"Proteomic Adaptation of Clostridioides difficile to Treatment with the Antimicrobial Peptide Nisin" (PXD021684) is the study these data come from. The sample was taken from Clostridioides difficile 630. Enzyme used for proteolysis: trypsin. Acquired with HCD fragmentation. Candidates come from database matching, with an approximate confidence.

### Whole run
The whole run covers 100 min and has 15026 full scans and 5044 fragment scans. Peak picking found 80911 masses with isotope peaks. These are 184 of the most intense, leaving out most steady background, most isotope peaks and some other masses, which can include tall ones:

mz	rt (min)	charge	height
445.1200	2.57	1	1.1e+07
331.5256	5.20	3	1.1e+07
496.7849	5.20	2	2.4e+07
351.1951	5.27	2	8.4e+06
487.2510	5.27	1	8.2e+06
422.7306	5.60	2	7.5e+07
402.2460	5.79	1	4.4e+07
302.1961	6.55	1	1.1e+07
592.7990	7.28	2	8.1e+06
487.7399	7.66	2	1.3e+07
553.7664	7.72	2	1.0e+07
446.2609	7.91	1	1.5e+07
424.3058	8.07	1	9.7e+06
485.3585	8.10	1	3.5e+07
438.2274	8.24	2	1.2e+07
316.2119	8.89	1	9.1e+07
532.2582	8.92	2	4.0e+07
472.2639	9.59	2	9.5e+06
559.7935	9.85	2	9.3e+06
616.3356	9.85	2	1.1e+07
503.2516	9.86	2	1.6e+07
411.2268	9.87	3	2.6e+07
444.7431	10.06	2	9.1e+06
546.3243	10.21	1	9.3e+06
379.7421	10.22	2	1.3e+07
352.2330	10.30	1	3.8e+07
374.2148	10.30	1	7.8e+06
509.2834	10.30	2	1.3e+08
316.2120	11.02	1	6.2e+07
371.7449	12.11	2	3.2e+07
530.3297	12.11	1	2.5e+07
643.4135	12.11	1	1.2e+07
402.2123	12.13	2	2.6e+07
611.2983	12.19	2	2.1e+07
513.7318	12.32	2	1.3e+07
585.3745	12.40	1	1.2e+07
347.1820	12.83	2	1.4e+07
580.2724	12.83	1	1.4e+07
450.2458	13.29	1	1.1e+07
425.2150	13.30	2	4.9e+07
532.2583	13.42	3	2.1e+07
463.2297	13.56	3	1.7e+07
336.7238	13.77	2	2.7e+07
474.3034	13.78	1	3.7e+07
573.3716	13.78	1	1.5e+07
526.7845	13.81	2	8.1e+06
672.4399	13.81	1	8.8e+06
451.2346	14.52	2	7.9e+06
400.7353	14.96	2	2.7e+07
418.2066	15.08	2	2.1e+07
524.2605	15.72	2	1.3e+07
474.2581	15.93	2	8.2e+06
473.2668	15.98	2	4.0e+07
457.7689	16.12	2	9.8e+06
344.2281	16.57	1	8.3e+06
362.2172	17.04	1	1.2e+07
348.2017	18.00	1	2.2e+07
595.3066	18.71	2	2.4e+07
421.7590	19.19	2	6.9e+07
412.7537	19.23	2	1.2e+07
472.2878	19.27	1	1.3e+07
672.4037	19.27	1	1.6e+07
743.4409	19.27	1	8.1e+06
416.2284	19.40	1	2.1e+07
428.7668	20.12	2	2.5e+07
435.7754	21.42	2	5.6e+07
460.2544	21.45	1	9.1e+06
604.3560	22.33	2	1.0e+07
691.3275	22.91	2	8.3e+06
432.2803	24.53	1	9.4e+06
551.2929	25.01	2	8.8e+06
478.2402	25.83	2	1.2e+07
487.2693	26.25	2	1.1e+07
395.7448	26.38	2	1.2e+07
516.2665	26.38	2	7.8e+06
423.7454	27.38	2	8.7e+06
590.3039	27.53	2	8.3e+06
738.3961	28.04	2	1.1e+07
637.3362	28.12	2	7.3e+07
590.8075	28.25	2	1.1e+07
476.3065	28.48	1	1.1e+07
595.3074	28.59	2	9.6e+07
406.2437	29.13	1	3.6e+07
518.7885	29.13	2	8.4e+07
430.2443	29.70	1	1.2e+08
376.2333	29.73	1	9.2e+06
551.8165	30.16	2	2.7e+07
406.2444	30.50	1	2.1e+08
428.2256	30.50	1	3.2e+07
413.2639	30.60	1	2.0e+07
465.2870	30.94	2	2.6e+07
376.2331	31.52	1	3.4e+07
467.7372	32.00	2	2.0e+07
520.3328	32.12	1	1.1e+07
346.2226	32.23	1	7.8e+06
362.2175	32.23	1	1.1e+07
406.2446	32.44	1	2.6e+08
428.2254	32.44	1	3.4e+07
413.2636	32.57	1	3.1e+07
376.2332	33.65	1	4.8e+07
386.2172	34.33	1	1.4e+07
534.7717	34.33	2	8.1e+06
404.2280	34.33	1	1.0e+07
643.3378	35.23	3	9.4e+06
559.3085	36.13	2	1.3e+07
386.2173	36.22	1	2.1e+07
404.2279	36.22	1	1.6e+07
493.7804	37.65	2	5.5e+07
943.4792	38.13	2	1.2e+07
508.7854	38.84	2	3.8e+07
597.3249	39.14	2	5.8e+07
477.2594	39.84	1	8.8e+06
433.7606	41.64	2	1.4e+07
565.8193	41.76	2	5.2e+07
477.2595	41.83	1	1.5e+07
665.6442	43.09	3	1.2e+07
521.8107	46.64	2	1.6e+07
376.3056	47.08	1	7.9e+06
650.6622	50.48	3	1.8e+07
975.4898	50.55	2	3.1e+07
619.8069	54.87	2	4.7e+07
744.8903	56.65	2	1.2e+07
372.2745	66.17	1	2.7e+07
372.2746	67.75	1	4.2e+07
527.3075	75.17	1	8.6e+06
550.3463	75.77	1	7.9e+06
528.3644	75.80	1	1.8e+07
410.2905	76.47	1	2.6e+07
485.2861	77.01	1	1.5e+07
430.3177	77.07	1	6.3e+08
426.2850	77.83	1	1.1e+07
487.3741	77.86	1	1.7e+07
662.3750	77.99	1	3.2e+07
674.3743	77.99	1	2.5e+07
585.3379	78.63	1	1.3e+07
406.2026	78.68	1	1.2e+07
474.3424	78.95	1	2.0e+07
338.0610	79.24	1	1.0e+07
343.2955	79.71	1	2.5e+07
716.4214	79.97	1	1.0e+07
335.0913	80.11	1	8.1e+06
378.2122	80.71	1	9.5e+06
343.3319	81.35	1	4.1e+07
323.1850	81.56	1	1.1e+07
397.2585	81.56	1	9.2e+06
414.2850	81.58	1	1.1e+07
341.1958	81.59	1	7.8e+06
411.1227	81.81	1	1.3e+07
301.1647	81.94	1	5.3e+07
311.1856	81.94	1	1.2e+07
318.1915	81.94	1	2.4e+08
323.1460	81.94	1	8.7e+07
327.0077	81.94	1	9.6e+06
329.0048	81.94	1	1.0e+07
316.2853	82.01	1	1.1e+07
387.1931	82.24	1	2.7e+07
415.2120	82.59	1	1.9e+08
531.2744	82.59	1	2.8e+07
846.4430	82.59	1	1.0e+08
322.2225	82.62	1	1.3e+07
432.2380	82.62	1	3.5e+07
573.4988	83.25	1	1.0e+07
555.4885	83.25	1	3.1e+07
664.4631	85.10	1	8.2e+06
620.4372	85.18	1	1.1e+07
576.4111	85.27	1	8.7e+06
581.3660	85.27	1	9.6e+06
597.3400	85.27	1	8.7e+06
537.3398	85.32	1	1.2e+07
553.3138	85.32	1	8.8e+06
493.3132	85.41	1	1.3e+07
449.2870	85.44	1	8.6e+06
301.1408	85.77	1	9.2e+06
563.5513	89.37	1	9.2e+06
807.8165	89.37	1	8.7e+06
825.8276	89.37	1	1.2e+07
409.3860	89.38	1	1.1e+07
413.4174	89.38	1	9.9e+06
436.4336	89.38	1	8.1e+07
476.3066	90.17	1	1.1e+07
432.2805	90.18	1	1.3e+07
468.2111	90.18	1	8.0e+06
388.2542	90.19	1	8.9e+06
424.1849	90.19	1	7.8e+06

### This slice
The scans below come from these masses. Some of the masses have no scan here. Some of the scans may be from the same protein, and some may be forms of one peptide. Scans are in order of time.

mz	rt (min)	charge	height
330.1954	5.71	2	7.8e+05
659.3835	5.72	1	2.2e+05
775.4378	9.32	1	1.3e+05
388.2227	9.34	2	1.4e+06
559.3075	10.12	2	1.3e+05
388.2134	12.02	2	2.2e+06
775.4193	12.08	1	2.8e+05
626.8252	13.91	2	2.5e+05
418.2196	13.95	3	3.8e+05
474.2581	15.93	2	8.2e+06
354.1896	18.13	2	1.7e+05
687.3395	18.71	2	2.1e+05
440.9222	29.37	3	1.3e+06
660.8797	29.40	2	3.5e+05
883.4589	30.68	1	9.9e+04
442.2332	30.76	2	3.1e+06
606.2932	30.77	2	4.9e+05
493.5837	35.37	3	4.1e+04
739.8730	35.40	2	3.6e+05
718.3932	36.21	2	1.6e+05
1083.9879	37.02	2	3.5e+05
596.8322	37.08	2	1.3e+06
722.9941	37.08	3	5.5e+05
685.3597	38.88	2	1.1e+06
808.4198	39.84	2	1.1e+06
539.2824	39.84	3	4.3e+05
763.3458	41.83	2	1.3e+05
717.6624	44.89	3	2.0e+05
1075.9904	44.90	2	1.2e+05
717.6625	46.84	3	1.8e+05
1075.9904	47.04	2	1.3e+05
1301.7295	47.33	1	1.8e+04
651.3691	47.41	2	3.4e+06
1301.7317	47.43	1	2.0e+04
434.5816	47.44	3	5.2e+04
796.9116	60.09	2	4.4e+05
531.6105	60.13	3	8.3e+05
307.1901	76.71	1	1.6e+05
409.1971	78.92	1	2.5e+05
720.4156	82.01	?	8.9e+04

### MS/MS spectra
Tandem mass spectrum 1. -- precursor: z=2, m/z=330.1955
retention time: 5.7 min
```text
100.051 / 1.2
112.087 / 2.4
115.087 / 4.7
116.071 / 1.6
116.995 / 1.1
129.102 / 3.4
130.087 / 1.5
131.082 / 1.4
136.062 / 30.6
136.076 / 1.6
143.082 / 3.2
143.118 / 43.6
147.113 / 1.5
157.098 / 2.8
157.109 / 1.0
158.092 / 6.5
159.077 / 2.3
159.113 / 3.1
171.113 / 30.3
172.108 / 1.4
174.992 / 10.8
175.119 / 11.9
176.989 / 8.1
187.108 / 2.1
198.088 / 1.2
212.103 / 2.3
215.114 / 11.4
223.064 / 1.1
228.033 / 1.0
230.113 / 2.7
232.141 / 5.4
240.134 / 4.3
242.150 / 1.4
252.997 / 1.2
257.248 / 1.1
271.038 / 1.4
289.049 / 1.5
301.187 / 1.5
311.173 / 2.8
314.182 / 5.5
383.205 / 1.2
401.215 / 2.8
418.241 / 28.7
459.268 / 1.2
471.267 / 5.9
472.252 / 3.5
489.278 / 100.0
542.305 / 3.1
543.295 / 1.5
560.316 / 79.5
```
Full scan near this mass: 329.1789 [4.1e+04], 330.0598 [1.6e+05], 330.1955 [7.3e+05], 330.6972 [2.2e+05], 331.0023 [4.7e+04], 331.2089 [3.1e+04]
Fragment ions: 175.119 (y1 +R); 232.141 (y2 +G); 418.241 (y4 +SV); 489.278 (y5 +A); 560.316 (y6 +A); 171.113 (b2 +VA); 242.150 (b3 +A); 157.109 (y1-H2O); 158.092 (y1-NH3); 215.114 (y2-NH3); 314.182 (y3-NH3); 401.215 (y4-NH3); 471.267 (y5-H2O); 472.252 (y5-NH3); 542.305 (y6-H2O); 311.173 (b4-H2O); 143.118 (a2); 115.087 (int. AA-CO); 129.102 (int. VG-CO); 131.082 (int. AS-CO); 143.082 (int. AA); 157.098 (int. VG); 159.077 (int. AS); 159.113 (int. SV-CO); 187.108 (int. SV); 212.103 (int. AAS-H2O); 230.113 (int. AAS); 112.087 (imm. R-NH3)
Leading candidate: VAASVGR (confident, 98%)

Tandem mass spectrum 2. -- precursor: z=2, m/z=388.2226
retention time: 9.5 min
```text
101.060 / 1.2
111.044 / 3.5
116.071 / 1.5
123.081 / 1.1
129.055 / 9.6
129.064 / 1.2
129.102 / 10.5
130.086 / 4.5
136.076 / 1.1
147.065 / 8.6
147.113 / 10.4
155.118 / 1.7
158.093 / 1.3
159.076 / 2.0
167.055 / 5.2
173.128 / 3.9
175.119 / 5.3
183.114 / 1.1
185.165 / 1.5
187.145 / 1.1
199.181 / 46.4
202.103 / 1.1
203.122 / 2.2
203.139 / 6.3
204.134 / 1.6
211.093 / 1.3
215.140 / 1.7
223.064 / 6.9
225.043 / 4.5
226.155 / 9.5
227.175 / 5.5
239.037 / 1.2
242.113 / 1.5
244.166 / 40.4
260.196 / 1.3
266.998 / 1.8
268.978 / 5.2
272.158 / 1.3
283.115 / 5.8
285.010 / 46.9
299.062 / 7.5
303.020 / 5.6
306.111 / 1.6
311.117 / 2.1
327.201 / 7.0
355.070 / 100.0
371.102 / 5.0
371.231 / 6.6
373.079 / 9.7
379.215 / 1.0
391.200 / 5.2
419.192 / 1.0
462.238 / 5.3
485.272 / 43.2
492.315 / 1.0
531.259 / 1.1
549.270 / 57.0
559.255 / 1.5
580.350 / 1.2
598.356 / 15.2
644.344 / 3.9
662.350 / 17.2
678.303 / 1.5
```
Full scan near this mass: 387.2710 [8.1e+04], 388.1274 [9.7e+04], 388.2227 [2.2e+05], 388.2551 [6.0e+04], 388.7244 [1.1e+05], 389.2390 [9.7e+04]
Fragment ions: 147.113 (y1 +K); 244.166 (y2 +P); 391.200 (y3 +M[Oxidation]); 462.238 (y4 +A); 549.270 (y5 +S); 662.350 (y6 +L); 227.175 (b2 +LL); 129.102 (y1-H2O); 130.086 (y1-NH3); 226.155 (y2-H2O); 327.201 (y3-CH4SO); 485.272 (y5-CH4SO); 531.259 (y5-H2O); 598.356 (y6-CH4SO); 644.344 (y6-H2O); 199.181 (a2); 379.215 (precursor-H2O++); 272.158 (int. LSA); 306.111 (int. SAM[Oxidation])
Leading candidate: LLSAM[Oxidation]PK (confident, 99%)

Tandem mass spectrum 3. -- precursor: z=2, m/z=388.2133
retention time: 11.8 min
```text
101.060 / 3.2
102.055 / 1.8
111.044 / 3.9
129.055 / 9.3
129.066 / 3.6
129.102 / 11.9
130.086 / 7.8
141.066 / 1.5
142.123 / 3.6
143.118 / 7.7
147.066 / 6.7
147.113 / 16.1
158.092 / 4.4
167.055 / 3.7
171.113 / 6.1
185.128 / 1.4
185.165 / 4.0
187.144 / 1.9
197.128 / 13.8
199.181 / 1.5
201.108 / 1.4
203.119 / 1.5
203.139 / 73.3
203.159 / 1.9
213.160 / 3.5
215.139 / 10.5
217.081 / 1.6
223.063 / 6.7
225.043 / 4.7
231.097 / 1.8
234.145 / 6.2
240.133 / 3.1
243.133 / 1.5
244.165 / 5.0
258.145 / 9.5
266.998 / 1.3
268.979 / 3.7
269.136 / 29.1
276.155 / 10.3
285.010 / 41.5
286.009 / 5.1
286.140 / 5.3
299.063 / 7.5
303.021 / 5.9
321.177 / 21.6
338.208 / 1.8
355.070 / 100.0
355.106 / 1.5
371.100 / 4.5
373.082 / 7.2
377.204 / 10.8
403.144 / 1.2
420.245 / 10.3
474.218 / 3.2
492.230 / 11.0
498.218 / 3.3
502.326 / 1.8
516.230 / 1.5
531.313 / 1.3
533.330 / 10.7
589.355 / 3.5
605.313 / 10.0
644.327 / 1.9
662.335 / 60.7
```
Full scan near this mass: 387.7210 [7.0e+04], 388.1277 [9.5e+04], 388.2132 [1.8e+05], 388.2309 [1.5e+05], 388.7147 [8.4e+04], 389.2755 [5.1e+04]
Fragment ions: 147.113 (y1 +K); 276.155 (y2 +E); 377.204 (y3 +T); 492.230 (y4 +D); 605.313 (y5 +I); 662.335 (y6 +G); 171.113 (b2 +IG); 129.102 (y1-H2O); 130.086 (y1-NH3); 258.145 (y2-H2O); 474.218 (y4-H2O); 644.327 (y6-H2O); 143.118 (a2); 286.140 (int. GID); 102.055 (imm. E)
Leading candidate: IGIDTEK (probable, 95%)

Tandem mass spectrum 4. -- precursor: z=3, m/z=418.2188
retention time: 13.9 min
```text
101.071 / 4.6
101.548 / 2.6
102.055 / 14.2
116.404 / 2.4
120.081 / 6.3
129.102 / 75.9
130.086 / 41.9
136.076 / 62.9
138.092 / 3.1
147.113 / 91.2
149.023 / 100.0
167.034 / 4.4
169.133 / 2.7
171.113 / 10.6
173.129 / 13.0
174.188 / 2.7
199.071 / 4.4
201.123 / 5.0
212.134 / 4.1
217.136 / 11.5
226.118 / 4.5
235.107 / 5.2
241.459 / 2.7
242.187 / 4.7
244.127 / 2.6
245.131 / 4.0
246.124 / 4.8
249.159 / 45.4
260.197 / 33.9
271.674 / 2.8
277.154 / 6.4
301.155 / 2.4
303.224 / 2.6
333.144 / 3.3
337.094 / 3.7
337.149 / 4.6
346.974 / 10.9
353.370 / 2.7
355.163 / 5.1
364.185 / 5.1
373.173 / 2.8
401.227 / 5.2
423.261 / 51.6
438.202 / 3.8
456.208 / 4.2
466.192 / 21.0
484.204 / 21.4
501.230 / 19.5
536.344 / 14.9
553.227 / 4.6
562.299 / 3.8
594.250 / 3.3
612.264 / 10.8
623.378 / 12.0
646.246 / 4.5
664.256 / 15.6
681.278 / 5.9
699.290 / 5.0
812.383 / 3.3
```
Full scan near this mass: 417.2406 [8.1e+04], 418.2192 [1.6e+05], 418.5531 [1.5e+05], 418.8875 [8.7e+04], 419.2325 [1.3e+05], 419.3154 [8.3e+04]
Fragment ions: 147.113 (y1 +K); 260.197 (y2 +I); 423.261 (y3 +Y); 212.134 (y3++); 536.344 (y4 +I); 623.378 (y5 +S); 562.299 (y9++); 373.173 (b3 +EDK); 129.102 (y1-H2O); 130.086 (y1-NH3); 242.187 (y2-H2O); 355.163 (b3-H2O); 484.204 (b4-H2O); 612.264 (b5-H2O); 699.290 (b6-H2O); 812.383 (b7-H2O); 102.055 (a1); 173.129 (int. SI-CO); 201.123 (int. SI); 244.127 (int. DK); 249.159 (int. IY-CO); 277.154 (int. IY); 364.185 (int. SIY); 501.230 (int. DKEQ); 101.071 (imm. Q); 136.076 (imm. Y)
Leading candidate: EDKEQSIYIK (confident, 99%)

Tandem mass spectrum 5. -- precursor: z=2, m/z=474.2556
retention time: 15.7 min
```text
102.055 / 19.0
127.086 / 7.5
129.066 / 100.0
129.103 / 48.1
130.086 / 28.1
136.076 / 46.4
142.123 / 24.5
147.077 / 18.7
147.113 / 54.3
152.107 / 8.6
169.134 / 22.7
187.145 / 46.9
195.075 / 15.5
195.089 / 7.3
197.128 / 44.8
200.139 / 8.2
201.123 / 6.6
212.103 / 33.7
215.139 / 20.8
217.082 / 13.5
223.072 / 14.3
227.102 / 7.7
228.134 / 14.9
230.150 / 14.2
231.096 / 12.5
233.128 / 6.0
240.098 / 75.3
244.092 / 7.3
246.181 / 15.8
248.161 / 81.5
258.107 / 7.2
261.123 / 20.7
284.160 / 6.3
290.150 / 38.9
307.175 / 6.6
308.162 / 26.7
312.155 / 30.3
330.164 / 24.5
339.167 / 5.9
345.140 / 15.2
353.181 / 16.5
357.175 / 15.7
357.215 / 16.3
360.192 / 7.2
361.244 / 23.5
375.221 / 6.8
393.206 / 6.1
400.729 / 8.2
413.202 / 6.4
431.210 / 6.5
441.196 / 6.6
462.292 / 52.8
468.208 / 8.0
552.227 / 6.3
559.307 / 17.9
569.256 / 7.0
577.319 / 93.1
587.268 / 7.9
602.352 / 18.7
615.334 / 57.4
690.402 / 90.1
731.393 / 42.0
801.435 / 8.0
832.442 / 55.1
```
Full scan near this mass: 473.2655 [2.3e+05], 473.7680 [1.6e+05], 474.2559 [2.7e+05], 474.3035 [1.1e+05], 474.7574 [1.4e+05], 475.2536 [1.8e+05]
Fragment ions: 147.113 (y1 +K); 248.161 (y2 +T); 361.244 (y3 +L); 462.292 (y4 +T); 577.319 (y5 +D); 690.402 (y6 +L); 258.107 (b2 +EQ); 587.268 (b5 +LDT); 129.103 (y1-H2O); 130.086 (y1-NH3); 230.150 (y2-H2O); 559.307 (y5-H2O); 801.435 (y7-NH3); 400.729 (y7-H2O++); 240.098 (b2-H2O); 353.181 (b3-H2O); 468.208 (b4-H2O); 569.256 (b5-H2O); 102.055 (a1); 312.155 (int. LDT-H2O); 330.164 (int. LDT); 357.175 (int. QLD)
Leading candidate: EQLDTLTK (confident, 99%)

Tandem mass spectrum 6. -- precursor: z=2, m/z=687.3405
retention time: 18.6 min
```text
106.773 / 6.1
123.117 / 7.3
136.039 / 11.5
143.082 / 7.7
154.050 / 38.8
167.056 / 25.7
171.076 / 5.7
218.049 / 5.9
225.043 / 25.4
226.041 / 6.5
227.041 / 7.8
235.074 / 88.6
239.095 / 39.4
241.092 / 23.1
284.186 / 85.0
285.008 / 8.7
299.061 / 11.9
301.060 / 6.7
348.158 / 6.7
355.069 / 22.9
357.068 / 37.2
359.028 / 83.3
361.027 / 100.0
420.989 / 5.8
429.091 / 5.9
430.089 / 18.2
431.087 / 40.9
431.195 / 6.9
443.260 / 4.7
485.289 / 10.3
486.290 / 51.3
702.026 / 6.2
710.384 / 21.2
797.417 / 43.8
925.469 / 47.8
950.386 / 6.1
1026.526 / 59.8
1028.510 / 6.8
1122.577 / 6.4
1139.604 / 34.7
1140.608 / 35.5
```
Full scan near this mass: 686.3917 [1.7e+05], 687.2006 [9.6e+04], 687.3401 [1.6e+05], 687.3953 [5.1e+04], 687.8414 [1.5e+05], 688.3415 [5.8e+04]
Fragment ions: 710.384 (y6); 797.417 (y7 +S); 925.469 (y8 +Q); 1026.526 (y9 +T); 1139.604 (y10 +I); 235.074 (b2 +SM[Oxidation]); 348.158 (b3 +I); 1122.577 (y10-NH3); 171.076 (b2-CH4SO); 431.195 (b4-H2O); 1140.608 (y10 M+1)
Leading candidate: SM[Oxidation]ITQSSVSYVR (probable, 90%)

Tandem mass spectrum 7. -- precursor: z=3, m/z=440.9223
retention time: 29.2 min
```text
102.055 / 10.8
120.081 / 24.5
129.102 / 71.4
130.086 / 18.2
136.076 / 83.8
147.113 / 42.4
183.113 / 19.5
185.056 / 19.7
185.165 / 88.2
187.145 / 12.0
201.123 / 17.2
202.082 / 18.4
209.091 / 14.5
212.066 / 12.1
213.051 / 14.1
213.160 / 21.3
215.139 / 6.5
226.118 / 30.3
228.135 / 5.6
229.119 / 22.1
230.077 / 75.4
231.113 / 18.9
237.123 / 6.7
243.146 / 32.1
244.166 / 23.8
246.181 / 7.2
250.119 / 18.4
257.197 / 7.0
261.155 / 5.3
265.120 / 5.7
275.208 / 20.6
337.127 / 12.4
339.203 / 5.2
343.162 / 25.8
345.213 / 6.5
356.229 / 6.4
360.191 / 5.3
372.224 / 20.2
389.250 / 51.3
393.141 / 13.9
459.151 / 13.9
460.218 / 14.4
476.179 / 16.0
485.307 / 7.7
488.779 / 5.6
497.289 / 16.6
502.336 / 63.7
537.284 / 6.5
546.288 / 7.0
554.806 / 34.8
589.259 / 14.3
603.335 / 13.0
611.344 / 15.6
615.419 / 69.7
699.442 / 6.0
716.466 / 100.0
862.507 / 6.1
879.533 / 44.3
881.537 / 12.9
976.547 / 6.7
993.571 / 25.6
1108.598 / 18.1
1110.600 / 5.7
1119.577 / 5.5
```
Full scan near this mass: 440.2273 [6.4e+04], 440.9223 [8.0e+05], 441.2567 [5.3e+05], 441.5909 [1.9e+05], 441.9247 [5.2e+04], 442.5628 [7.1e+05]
Fragment ions: 147.113 (y1 +K); 275.208 (y2 +K); 389.250 (y3 +N); 502.336 (y4 +L); 615.419 (y5 +L); 716.466 (y6 +T); 879.533 (y7 +Y); 993.571 (y8 +N); 497.289 (y8++); 1108.598 (y9 +D); 554.806 (y9++); 611.344 (y10++ +L); 213.160 (b2 +VL); 129.102 (y1-H2O); 130.086 (y1-NH3); 257.197 (y2-H2O); 372.224 (y3-NH3); 485.307 (y4-NH3); 699.442 (y6-NH3); 862.507 (y7-NH3); 976.547 (y8-NH3); 488.779 (y8-NH3++); 546.288 (y9-NH3++); 185.165 (a2); 187.145 (int. TL-CO); 201.123 (int. LD-CO); 202.082 (int. DN-CO); 215.139 (int. TL); 228.135 (int. LN); 229.119 (int. LD); 230.077 (int. DN); 237.123 (int. YT-CO); 243.146 (int. NK); 265.120 (int. YT); 343.162 (int. LDN); 356.229 (int. LNK); 393.141 (int. DNY); 136.076 (imm. Y)
Leading candidate: VLDNYTLLNKK (confident, 99%)

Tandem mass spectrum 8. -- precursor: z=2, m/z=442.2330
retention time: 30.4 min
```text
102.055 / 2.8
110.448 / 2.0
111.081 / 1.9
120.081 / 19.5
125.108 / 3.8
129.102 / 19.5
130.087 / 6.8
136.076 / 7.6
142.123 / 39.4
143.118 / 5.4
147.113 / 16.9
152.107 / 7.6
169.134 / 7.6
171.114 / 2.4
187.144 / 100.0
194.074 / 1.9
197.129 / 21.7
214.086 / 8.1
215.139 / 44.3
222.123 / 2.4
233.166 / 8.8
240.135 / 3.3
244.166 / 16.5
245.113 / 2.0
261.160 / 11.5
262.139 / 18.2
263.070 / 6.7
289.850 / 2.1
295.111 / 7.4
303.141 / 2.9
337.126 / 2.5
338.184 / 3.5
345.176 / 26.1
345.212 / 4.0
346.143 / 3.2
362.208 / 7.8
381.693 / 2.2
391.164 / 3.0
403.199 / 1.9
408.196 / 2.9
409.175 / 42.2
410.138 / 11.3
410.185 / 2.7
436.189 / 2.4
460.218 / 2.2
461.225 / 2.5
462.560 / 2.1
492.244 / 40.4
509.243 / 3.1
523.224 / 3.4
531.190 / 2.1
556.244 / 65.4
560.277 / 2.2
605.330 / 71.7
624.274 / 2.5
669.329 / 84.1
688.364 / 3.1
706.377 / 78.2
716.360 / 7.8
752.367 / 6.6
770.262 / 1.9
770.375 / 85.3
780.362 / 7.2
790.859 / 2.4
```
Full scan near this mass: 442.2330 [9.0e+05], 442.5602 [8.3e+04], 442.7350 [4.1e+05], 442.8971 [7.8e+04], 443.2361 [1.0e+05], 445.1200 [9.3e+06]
Fragment ions: 147.113 (y1 +K); 262.139 (y2 +D); 409.175 (y3 +M[Oxidation]); 556.244 (y4 +F); 669.329 (y5 +L); 770.375 (y6 +T); 215.139 (b2 +IT); 129.102 (y1-H2O); 130.087 (y1-NH3); 245.113 (y2-NH3); 345.176 (y3-CH4SO); 391.164 (y3-H2O); 492.244 (y4-CH4SO); 605.330 (y5-CH4SO); 706.377 (y6-CH4SO); 752.367 (y6-H2O); 197.129 (b2-H2O); 187.144 (a2); 233.166 (int. LF-CO); 261.160 (int. LF); 263.070 (int. M[Oxidation]D); 295.111 (int. FM[Oxidation]); 362.208 (int. TLF); 408.196 (int. LFM[Oxidation]); 410.138 (int. FM[Oxidation]D); 509.243 (int. TLFM[Oxidation]); 523.224 (int. LFM[Oxidation]D); 120.081 (imm. F)
Leading candidate: ITLFM[Oxidation]DK (confident, 99%)

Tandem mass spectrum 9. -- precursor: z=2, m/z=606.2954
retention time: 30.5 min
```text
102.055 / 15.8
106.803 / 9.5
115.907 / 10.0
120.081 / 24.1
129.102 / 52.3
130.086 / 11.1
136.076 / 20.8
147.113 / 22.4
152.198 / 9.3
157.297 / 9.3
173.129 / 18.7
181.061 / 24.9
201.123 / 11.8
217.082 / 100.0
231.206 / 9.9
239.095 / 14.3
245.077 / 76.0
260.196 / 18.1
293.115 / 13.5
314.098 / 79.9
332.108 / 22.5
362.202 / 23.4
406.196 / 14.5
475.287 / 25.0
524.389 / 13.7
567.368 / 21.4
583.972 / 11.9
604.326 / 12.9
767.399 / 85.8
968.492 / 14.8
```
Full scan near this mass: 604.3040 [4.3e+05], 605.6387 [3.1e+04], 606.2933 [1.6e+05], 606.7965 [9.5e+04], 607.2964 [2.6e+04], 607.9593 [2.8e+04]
Fragment ions: 147.113 (y1 +K); 362.202 (y3 +NT); 475.287 (y4 +L); 604.326 (y5 +E); 767.399 (y6 +Y); 245.077 (b2 +DE); 332.108 (b3 +S); 129.102 (y1-H2O); 130.086 (y1-NH3); 314.098 (b3-H2O); 217.082 (a2); 173.129 (int. SL-CO); 201.123 (int. SL); 293.115 (int. YE); 406.196 (int. LYE); 102.055 (imm. E); 136.076 (imm. Y)
Leading candidate: DESLYELNTK (confident, 99%)

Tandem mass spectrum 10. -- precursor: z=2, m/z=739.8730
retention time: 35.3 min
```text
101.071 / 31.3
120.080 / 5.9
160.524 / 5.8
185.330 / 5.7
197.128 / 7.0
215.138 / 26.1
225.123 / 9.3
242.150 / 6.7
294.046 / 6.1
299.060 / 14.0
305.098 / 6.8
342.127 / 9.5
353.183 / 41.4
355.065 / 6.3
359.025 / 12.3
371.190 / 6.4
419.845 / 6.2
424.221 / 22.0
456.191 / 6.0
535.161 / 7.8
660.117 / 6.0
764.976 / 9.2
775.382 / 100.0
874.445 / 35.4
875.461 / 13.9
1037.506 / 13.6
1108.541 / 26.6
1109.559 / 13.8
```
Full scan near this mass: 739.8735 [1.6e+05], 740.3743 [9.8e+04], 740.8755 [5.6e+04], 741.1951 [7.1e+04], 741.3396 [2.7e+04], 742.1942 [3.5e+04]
Fragment ions: 775.382 (y7); 874.445 (y8 +V); 1037.506 (y9 +Y); 1108.541 (y10 +A); 371.190 (b3 +ELQ); 225.123 (b2-H2O); 353.183 (b3-H2O); 424.221 (b4-H2O); 215.138 (a2); 197.128 (int. VP); 242.150 (int. LQ); 342.127 (int. PED); 101.071 (imm. Q)
Leading candidate: ELQAYVPEDSLSK (probable, 90%)

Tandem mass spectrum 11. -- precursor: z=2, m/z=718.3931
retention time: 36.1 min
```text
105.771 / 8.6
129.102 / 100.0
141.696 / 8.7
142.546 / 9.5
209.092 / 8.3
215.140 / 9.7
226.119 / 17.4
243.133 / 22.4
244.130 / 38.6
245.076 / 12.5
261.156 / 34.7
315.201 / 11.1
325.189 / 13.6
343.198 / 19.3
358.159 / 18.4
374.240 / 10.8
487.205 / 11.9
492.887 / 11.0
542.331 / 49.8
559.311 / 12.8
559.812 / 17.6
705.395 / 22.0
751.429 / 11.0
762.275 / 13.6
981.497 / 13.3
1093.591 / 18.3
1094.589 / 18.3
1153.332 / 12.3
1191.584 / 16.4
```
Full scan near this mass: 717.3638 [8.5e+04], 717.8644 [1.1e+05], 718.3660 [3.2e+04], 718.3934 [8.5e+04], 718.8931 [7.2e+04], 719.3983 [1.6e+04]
Fragment ions: 261.156 (y2 +NK); 374.240 (y3 +L); 751.429 (y6 +YTL); 1093.591 (y9 +LDN); 244.130 (b2 +DK); 343.198 (b3 +V); 129.102 (y1-H2O); 226.119 (b2-H2O); 325.189 (b3-H2O); 315.201 (a3); 1094.589 (y9 M+1)
Leading candidate: DKVLDNYTLLNK (probable, 90%)

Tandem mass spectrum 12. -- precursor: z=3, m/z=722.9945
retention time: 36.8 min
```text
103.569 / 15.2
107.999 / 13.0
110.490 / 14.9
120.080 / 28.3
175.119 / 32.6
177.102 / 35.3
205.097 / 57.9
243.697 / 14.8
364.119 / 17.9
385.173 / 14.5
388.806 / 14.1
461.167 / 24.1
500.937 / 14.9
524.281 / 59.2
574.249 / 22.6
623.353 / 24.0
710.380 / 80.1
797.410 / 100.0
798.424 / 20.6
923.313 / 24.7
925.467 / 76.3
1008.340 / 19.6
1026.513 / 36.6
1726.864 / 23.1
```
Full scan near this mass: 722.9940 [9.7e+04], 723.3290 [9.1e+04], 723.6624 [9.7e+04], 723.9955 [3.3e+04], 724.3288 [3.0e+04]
Compared with scan 6, this peptide measures about 793.30 Da heavier. Shared peaks include that scan's y6, y7, y8 and y9.
Fragment ions: 175.119 (y1 +R); 524.281 (y4 +SYV); 623.353 (y5 +V); 710.380 (y6 +S); 797.410 (y7 +S); 925.467 (y8 +Q); 1026.513 (y9 +T); 205.097 (b2 +GF); 177.102 (a2); 461.167 (int. ESM[Oxidation]P); 574.249 (int. PESM[Oxidation]I); 120.080 (imm. F)
Leading candidate: GFESM[Oxidation]PESM[Oxidation]ITQSSVSYVR (probable, 90%)

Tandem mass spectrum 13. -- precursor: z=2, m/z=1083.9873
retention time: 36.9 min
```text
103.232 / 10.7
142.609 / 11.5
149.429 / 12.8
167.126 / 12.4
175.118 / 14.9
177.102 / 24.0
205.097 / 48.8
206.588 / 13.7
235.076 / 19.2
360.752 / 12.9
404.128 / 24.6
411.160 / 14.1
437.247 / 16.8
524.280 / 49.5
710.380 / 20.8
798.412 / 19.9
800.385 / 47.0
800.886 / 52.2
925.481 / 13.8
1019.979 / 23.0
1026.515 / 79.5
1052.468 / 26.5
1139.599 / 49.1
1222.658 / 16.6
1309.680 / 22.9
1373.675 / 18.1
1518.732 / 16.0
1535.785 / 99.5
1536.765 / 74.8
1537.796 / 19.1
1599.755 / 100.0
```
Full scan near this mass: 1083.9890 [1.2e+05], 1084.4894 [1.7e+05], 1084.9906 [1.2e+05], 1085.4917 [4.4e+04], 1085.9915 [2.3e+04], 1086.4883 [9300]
Same neutral mass as scan 12, at another charge and at about the same time. Shared peaks include that scan's b2, y1, y4, y6 and y9.
Fragment ions: 175.118 (y1 +R); 437.247 (y3 +YV); 524.280 (y4 +S); 710.380 (y6 +SV); 1026.515 (y9 +TQS); 1139.599 (y10 +I); 1373.675 (y12 +SM[Oxidation]); 1599.755 (y14 +PE); 800.385 (y14++); 205.097 (b2 +GF); 177.102 (a2); 235.076 (int. SM[Oxidation]); 800.886 (y14++ M+1)
Leading candidate: GFESM[Oxidation]PESM[Oxidation]ITQSSVSYVR (confident, 99%)

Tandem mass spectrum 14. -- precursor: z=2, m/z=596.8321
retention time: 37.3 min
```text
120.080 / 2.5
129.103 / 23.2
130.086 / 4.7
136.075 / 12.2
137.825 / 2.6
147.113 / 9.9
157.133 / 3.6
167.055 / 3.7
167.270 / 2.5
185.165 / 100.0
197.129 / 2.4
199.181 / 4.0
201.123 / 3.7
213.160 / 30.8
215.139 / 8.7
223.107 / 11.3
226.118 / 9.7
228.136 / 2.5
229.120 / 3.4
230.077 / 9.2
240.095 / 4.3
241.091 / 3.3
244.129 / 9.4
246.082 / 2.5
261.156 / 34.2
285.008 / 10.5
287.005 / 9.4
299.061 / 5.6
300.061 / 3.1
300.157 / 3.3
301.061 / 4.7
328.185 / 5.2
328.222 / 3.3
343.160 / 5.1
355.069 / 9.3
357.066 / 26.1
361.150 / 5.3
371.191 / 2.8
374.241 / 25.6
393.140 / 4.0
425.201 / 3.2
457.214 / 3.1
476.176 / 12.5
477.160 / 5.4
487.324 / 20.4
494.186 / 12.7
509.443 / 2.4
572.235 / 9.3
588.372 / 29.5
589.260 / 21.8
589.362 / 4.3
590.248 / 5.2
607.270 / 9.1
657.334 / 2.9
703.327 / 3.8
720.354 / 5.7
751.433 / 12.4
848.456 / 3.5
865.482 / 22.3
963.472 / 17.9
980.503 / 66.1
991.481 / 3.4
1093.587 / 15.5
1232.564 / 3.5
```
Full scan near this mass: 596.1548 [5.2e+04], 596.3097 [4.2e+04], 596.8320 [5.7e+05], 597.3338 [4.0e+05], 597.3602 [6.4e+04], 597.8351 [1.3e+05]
Compared with scan 7, this peptide measures about 128.10 Da lighter. Shared peaks include that scan's b2 and y1. Shifted by that mass: scan 7's y3 to 261.156 (y2 here), y4 to 374.241 (y3 here), y5 to 487.324 (y4 here), y6 to 588.372 (y5 here), y7 to 751.433 (y6 here).
Fragment ions: 147.113 (y1 +K); 261.156 (y2 +N); 374.241 (y3 +L); 487.324 (y4 +L); 588.372 (y5 +T); 751.433 (y6 +Y); 865.482 (y7 +N); 980.503 (y8 +D); 1093.587 (y9 +L); 213.160 (b2 +VL); 328.185 (b3 +D); 129.103 (y1-H2O); 130.086 (y1-NH3); 244.129 (y2-NH3); 848.456 (y7-NH3); 963.472 (y8-NH3); 425.201 (b4-NH3); 185.165 (a2); 197.129 (int. TL-H2O); 201.123 (int. LD-CO); 215.139 (int. TL); 228.136 (int. LN); 229.120 (int. LD); 230.077 (int. DN); 328.222 (int. TLL); 343.160 (int. LDN); 393.140 (int. DNY); 494.186 (int. DNYT); 136.075 (imm. Y)
Leading candidate: VLDNYTLLNK (confident, 99%)

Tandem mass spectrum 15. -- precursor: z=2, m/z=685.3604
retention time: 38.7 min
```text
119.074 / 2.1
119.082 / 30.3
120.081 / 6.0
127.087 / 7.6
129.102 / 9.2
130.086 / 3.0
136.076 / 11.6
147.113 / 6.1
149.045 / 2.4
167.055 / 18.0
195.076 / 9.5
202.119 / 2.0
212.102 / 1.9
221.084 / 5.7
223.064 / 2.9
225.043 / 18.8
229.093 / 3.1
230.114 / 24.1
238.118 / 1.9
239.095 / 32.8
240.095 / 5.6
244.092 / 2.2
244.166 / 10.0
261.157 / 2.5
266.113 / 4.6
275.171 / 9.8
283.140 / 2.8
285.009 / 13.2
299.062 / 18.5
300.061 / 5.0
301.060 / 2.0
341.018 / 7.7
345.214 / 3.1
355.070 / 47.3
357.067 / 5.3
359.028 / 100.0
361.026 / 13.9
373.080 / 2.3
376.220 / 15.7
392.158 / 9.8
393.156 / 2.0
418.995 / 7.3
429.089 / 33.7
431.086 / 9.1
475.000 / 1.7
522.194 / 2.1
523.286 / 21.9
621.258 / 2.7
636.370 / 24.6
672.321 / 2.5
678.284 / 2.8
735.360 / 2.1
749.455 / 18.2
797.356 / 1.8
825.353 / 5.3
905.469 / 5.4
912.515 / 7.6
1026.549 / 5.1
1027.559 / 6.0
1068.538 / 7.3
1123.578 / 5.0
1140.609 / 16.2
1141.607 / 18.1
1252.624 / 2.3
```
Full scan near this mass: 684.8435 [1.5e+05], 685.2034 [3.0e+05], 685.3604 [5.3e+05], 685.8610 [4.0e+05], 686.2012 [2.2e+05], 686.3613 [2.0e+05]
Fragment ions: 147.113 (y1 +K); 275.171 (y3 +GA); 376.220 (y4 +T); 523.286 (y5 +F); 636.370 (y6 +L); 749.455 (y7 +I); 912.515 (y8 +Y); 1026.549 (y9 +N); 1140.609 (y10 +N); 230.114 (b2 +TQ); 621.258 (b5 +NNY); 129.102 (y1-H2O); 130.086 (y1-NH3); 1123.578 (y10-NH3); 212.102 (b2-H2O); 202.119 (a2); 392.158 (int. NNY); 120.081 (imm. F); 136.076 (imm. Y); 1027.559 (y9 M+1); 1141.607 (y10 M+1)
Leading candidate: TQNNYILFTGAK (confident, 99%)

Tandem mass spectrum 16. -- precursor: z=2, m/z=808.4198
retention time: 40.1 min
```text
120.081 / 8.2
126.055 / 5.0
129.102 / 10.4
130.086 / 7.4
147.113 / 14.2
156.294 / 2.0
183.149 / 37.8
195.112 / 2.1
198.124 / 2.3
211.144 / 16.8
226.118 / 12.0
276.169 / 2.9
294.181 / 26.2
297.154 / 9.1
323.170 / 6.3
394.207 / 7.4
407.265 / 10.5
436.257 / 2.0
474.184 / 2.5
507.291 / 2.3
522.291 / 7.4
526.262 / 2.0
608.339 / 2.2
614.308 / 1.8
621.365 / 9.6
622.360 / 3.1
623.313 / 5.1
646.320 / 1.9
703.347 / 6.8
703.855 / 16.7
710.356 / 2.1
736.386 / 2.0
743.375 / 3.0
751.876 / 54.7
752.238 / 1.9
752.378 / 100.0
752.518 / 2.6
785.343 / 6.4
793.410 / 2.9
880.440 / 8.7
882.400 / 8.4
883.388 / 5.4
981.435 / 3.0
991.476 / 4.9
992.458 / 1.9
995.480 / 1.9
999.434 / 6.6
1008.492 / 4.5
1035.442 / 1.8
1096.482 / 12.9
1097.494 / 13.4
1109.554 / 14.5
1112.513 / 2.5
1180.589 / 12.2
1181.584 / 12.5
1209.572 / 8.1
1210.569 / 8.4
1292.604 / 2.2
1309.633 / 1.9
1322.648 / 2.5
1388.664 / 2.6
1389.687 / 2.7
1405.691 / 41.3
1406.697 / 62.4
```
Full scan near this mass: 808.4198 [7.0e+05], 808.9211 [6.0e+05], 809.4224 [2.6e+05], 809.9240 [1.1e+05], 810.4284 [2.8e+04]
Fragment ions: 147.113 (y1 +K); 294.181 (y2 +F); 407.265 (y3 +I); 522.291 (y4 +D); 621.365 (y5 +V); 793.410 (y7 +GD); 1008.492 (y9 +QS); 1109.554 (y10 +T); 1180.589 (y11 +A); 1405.691 (y13 +PQ); 703.347 (y13++); 751.876 (y14++ +P); 211.144 (b2 +LP); 436.257 (b4 +PQ); 507.291 (b5 +A); 608.339 (b6 +T); 736.386 (b7 +Q); 880.440 (b9 +SG); 995.480 (b10 +D); 1209.572 (b12 +VD); 1322.648 (b13 +I); 129.102 (y1-H2O); 130.086 (y1-NH3); 276.169 (y2-H2O); 991.476 (y9-NH3); 646.320 (y12-NH3++); 1388.664 (y13-NH3); 743.375 (y14-NH3++); 183.149 (a2); 1181.584 (a12); 195.112 (int. PP); 198.124 (int. PQ-CO); 226.118 (int. PQ); 297.154 (int. PQA); 323.170 (int. PPQ); 394.207 (int. PPQA); 526.262 (int. PQATQ); 623.313 (int. PPQATQ); 120.081 (imm. F); 1210.569 (b12 M+1); 1406.697 (y13 M+1)
Leading candidate: LPPQATQSGDVDIFK (confident, 99%)

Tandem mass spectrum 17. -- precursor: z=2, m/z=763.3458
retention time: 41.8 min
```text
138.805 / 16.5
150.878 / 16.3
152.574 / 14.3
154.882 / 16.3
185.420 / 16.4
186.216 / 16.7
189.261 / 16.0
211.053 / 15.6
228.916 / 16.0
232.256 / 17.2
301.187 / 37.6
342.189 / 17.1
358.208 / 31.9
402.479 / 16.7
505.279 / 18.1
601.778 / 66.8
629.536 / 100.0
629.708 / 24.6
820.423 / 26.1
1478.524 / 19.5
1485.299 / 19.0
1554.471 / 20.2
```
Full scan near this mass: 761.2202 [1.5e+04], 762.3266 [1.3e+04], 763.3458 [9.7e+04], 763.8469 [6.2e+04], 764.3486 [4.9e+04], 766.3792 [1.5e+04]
Fragment ions: 301.187 (y3 +PGK); 358.208 (y4 +G); 505.279 (y5 +F); 820.423 (y8 +ESV)
Leading candidate: DSNEM[Oxidation]IESVFGPGK (probable, 90%)

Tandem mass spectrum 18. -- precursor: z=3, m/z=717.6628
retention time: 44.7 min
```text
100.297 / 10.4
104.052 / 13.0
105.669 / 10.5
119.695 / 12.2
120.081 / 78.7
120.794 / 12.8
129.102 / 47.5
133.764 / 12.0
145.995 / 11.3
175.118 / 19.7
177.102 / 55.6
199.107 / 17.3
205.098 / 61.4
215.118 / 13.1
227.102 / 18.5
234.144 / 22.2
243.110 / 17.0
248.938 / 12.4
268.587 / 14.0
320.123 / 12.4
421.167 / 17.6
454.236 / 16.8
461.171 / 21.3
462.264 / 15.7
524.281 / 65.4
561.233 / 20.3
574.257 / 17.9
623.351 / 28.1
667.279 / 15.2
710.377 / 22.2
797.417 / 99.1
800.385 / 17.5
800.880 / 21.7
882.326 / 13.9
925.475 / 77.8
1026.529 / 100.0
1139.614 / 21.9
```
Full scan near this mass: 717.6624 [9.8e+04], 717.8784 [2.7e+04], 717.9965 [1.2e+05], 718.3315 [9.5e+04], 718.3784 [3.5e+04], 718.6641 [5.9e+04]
Relative to scan 13, this peptide measures about 15.99 Da lighter. Shared peaks include scan 13's b2, y1, y4, y6, y9, y10 and y14++.
Fragment ions: 175.118 (y1 +R); 524.281 (y4 +SYV); 623.351 (y5 +V); 710.377 (y6 +S); 797.417 (y7 +S); 925.475 (y8 +Q); 1026.529 (y9 +T); 1139.614 (y10 +I); 800.385 (y14++); 205.098 (b2 +GF); 421.167 (b4 +ES); 454.236 (y8-H2O++); 177.102 (a2); 199.107 (int. PE-CO); 227.102 (int. PE); 461.171 (int. PESM[Oxidation]); 574.257 (int. PESM[Oxidation]I); 104.052 (imm. M); 120.081 (imm. F); 800.880 (y14++ M+1)
Leading candidate: GFESMPESM[Oxidation]ITQSSVSYVR (probable, 90%) or GFESM[Oxidation]PESMITQSSVSYVR (unlikely, 10%)
Same sequence; the site is what is uncertain.

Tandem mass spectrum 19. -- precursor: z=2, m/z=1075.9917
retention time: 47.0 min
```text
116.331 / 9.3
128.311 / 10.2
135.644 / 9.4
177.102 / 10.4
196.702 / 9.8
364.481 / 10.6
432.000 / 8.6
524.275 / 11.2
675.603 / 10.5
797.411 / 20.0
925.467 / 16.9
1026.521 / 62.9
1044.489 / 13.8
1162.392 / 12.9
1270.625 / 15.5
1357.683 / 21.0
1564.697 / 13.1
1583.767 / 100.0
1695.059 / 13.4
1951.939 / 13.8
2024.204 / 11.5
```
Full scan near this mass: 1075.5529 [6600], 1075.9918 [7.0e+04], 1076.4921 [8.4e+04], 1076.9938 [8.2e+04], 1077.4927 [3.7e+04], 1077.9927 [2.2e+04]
Same neutral mass as scan 18, in a different charge state, but 2 min later. A modification may sit on another residue here, which would move the fragments between the two sites. The peaks in common include that scan's y4, y7, y8 and y9.
Fragment ions: 524.275 (y4); 797.411 (y7 +SSV); 925.467 (y8 +Q); 1026.521 (y9 +T); 1270.625 (y11 +MI); 1357.683 (y12 +S); 1583.767 (y14 +PE); 177.102 (a2)
Leading candidate: GFESM[Oxidation]PESMITQSSVSYVR (probable, 90%)

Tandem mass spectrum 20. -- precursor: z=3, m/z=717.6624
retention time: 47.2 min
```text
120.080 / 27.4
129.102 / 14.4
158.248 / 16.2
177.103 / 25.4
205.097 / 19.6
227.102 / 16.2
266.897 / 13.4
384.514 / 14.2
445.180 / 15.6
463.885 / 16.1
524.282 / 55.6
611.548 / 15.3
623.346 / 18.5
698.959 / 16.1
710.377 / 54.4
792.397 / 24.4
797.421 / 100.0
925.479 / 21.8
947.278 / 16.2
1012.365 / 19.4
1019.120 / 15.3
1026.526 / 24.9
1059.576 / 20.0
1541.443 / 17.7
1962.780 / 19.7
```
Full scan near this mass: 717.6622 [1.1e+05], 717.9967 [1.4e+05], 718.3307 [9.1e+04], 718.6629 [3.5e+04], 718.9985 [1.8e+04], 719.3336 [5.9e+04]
Same precursor as scan 18, but 2 min later. A modification may sit on another residue here, which would move the fragments between the two sites. The peaks in common include that scan's b2, y4, y5, y6, y7, y8 and y9.
Fragment ions: 524.282 (y4); 623.346 (y5 +V); 710.377 (y6 +S); 797.421 (y7 +S); 925.479 (y8 +Q); 1026.526 (y9 +T); 792.397 (y14++); 205.097 (b2 +GF); 1012.365 (b9); 177.103 (a2); 227.102 (int. PE); 120.080 (imm. F)
Leading candidate: GFESM[Oxidation]PESMITQSSVSYVR (probable, 90%) or GFESMPESM[Oxidation]ITQSSVSYVR (unlikely, 10%)
Same sequence; the site is what is uncertain.

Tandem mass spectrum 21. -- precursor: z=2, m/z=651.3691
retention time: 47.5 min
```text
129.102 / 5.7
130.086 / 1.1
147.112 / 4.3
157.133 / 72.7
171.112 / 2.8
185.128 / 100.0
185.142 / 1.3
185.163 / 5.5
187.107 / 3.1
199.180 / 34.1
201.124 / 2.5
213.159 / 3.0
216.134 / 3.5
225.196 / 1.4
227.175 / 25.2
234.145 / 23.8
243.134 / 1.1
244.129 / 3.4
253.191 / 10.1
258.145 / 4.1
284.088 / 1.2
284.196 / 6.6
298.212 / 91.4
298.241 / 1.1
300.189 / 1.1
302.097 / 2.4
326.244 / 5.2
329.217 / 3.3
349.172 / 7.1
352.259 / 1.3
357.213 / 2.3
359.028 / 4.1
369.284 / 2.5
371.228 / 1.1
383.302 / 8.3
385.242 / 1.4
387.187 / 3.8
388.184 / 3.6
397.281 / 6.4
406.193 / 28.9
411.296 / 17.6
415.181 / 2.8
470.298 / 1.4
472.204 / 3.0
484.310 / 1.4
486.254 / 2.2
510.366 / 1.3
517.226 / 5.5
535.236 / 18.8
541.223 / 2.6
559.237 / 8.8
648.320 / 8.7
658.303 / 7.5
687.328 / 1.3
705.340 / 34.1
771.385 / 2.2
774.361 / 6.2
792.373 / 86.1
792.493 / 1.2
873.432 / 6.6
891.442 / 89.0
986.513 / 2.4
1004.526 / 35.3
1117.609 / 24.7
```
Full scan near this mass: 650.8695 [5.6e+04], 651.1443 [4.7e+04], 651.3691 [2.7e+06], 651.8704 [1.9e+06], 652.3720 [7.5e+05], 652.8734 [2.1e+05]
Fragment ions: 147.112 (y1 +K); 234.145 (y2 +S); 349.172 (y3 +D); 406.193 (y4 +G); 535.236 (y5 +E); 648.320 (y6 +L); 705.340 (y7 +G); 792.373 (y8 +S); 891.442 (y9 +V); 1004.526 (y10 +I); 1117.609 (y11 +L); 185.128 (b2 +AI); 298.212 (b3 +L); 411.296 (b4 +I); 510.366 (b5 +V); 129.102 (y1-H2O); 130.086 (y1-NH3); 216.134 (y2-H2O); 388.184 (y4-H2O); 517.226 (y5-H2O); 687.328 (y7-H2O); 774.361 (y8-H2O); 873.432 (y9-H2O); 986.513 (y10-H2O); 157.133 (a2); 383.302 (a4); 171.112 (int. GL); 185.163 (int. IV-CO); 187.107 (int. VS); 199.180 (int. IL-CO); 213.159 (int. IV); 227.175 (int. IL); 243.134 (int. LE); 244.129 (int. VSG); 258.145 (int. SGL); 284.088 (int. EGD-H2O); 302.097 (int. EGD); 326.244 (int. LIV); 357.213 (int. IVSG); 387.187 (int. SGLE); 415.181 (int. LEGD)
Leading candidate: AILIVSGLEGDSK (confident, 99%)

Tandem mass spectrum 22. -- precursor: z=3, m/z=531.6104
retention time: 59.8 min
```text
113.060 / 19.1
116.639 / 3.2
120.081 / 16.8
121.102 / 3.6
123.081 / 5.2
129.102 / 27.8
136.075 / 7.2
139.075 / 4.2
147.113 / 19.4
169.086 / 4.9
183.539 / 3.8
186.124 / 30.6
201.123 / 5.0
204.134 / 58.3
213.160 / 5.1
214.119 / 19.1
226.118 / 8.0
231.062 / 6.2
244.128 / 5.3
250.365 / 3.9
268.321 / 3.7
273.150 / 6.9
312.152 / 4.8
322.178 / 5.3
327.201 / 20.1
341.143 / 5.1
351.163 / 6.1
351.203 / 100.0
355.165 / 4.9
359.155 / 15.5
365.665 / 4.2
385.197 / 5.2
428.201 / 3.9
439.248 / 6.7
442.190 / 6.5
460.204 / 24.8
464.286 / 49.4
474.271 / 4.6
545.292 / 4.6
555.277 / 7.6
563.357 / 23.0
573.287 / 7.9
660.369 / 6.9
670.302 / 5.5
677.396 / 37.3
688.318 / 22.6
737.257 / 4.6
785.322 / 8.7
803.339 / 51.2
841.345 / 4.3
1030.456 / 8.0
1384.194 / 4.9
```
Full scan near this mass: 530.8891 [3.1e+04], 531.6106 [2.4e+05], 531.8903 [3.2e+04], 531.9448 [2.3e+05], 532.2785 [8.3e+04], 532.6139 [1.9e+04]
Fragment ions: 147.113 (y1 +K); 204.134 (y2 +G); 351.203 (y3 +F); 464.286 (y4 +I); 563.357 (y5 +V); 677.396 (y6 +N); 244.128 (b2 +DK); 359.155 (b3 +D); 460.204 (b4 +T); 573.287 (b5 +I); 688.318 (b6 +D); 803.339 (b7 +D); 1030.456 (b9 +LN); 129.102 (y1-H2O); 186.124 (y2-H2O); 660.369 (y6-NH3); 226.118 (b2-H2O); 341.143 (b3-H2O); 442.190 (b4-H2O); 555.277 (b5-H2O); 670.302 (b6-H2O); 785.322 (b7-H2O); 545.292 (a5); 213.160 (int. VI); 214.119 (int. NV); 231.062 (int. DD); 327.201 (int. LNV); 474.271 (int. NVIF); 120.081 (imm. F)
Leading candidate: DKDTIDDLNVIFGK (confident, 99%)

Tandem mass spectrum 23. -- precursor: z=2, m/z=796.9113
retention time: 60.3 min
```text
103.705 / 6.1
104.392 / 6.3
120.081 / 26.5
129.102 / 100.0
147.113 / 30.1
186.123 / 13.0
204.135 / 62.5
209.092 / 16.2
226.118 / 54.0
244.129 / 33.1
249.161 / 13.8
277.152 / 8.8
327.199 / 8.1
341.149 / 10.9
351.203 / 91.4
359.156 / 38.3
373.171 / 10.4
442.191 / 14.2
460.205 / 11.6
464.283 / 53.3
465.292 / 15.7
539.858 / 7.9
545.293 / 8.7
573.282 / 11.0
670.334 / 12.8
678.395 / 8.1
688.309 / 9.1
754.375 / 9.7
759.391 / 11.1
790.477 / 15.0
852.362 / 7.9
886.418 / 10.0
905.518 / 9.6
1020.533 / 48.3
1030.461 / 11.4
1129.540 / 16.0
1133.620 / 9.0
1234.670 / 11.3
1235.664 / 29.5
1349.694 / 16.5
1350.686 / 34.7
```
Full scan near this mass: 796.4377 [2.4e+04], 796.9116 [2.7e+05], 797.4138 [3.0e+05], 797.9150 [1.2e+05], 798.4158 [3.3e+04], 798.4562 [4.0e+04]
The same neutral mass as scan 22, in a different charge state. Recurring here: scan 22's b4, b5, b6, b9, y1, y2, y3 and y4.
Fragment ions: 147.113 (y1 +K); 204.135 (y2 +G); 351.203 (y3 +F); 464.283 (y4 +I); 790.477 (y7 +LNV); 905.518 (y8 +D); 1020.533 (y9 +D); 1133.620 (y10 +I); 1234.670 (y11 +T); 1349.694 (y12 +D); 244.129 (b2 +DK); 359.156 (b3 +D); 460.205 (b4 +T); 573.282 (b5 +I); 688.309 (b6 +D); 1030.461 (b9 +DLN); 1129.540 (b10 +V); 129.102 (y1-H2O); 186.123 (y2-H2O); 226.118 (b2-H2O); 341.149 (b3-H2O); 442.191 (b4-H2O); 545.293 (a5); 120.081 (imm. F)
Leading candidate: DKDTIDDLNVIFGK (confident, 99%)

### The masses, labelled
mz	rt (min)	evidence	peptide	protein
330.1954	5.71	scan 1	VAASVGR	ABC-type transport system, multidrug-family ATP-binding/permease (Q186A1)
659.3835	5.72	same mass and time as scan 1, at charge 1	VAASVGR	ABC-type transport system, multidrug-family ATP-binding/permease (Q186A1)
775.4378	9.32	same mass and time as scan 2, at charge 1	LLSAM[Oxidation]PK	ABC-type transport system, multidrug-family ATP-binding/permease (Q186A1)
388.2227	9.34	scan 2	LLSAM[Oxidation]PK	ABC-type transport system, multidrug-family ATP-binding/permease (Q186A1)
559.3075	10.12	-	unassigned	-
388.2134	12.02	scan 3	IGIDTEK	ABC-type transport system, multidrug-family ATP-binding/permease (Q186A1)
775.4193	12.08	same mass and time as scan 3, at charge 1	IGIDTEK	ABC-type transport system, multidrug-family ATP-binding/permease (Q186A1)
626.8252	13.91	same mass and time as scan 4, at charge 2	EDKEQSIYIK	ABC-type transport system, sugar-family extracellular solute-binding protein (Q182N7)
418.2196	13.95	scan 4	EDKEQSIYIK	ABC-type transport system, sugar-family extracellular solute-binding protein (Q182N7)
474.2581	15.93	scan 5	EQLDTLTK	ABC-type transport system, multidrug-family ATP-binding/permease (Q186A1)
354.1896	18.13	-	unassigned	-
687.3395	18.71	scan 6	SM[Oxidation]ITQSSVSYVR	ABC-type transport system, multidrug-family ATP-binding/permease (Q186A1)
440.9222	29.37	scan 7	VLDNYTLLNKK	ABC-type transport system, multidrug-family ATP-binding/permease (Q186A1)
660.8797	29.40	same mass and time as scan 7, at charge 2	VLDNYTLLNKK	ABC-type transport system, multidrug-family ATP-binding/permease (Q186A1)
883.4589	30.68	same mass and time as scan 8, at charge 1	ITLFM[Oxidation]DK	ABC-type transport system, multidrug-family ATP-binding/permease (Q186A1)
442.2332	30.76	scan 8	ITLFM[Oxidation]DK	ABC-type transport system, multidrug-family ATP-binding/permease (Q186A1)
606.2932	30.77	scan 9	DESLYELNTK	ABC-type transport system, multidrug-family ATP-binding/permease (Q186A1)
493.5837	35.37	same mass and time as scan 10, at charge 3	ELQAYVPEDSLSK	ABC-type transport system, sugar-family extracellular solute-binding protein (Q182N7)
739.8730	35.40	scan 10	ELQAYVPEDSLSK	ABC-type transport system, sugar-family extracellular solute-binding protein (Q182N7)
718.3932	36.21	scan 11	DKVLDNYTLLNK	ABC-type transport system, multidrug-family ATP-binding/permease (Q186A1)
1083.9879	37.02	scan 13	GFESM[Oxidation]PESM[Oxidation]ITQSSVSYVR	ABC-type transport system, multidrug-family ATP-binding/permease (Q186A1)
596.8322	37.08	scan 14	VLDNYTLLNK	ABC-type transport system, multidrug-family ATP-binding/permease (Q186A1)
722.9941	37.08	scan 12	GFESM[Oxidation]PESM[Oxidation]ITQSSVSYVR	ABC-type transport system, multidrug-family ATP-binding/permease (Q186A1)
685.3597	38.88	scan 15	TQNNYILFTGAK	ABC-type transport system, multidrug-family ATP-binding/permease (Q186A1)
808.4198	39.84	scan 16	LPPQATQSGDVDIFK	ABC-type transport system, multidrug-family ATP-binding/permease (Q186A1)
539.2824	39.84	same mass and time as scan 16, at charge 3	LPPQATQSGDVDIFK	ABC-type transport system, multidrug-family ATP-binding/permease (Q186A1)
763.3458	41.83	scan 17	DSNEM[Oxidation]IESVFGPGK	ABC-type transport system, sugar-family extracellular solute-binding protein (Q182N7)
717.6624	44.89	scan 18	GFESMPESM[Oxidation]ITQSSVSYVR (site uncertain)	ABC-type transport system, multidrug-family ATP-binding/permease (Q186A1)
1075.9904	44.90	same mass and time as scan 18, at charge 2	GFESMPESM[Oxidation]ITQSSVSYVR (site uncertain)	ABC-type transport system, multidrug-family ATP-binding/permease (Q186A1)
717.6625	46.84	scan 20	GFESM[Oxidation]PESMITQSSVSYVR (site uncertain)	ABC-type transport system, multidrug-family ATP-binding/permease (Q186A1)
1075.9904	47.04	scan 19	GFESM[Oxidation]PESMITQSSVSYVR	ABC-type transport system, multidrug-family ATP-binding/permease (Q186A1)
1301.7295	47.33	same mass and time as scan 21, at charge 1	AILIVSGLEGDSK	ABC-type transport system, multidrug-family ATP-binding/permease (Q186A1)
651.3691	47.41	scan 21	AILIVSGLEGDSK	ABC-type transport system, multidrug-family ATP-binding/permease (Q186A1)
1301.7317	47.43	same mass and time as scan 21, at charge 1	AILIVSGLEGDSK	ABC-type transport system, multidrug-family ATP-binding/permease (Q186A1)
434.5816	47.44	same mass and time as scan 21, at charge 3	AILIVSGLEGDSK	ABC-type transport system, multidrug-family ATP-binding/permease (Q186A1)
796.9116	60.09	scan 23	DKDTIDDLNVIFGK	ABC-type transport system, multidrug-family ATP-binding/permease (Q186A1)
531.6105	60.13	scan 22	DKDTIDDLNVIFGK	ABC-type transport system, multidrug-family ATP-binding/permease (Q186A1)
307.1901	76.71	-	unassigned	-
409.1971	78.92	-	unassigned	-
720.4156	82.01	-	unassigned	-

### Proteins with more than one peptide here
- Scans 1, 2, 3, 5, 6, 7, 8, 9, 11, 12, 13, 14, 15, 16, 18, 19, 20, 21, 22 and 23: 15 peptides of ABC-type transport system, multidrug-family ATP-binding/permease (CD630_22110, Q186A1). These scans cover residues 65-71, 75-87, 101-137, 150-179, 184-202, 208-226 and 248-254 of its 748 residues.
- Scans 4, 10 and 17: 3 peptides of ABC-type transport system, sugar-family extracellular solute-binding protein (CD630_25500, Q182N7). These scans cover residues 124-133 and 248-274 of its 425 residues.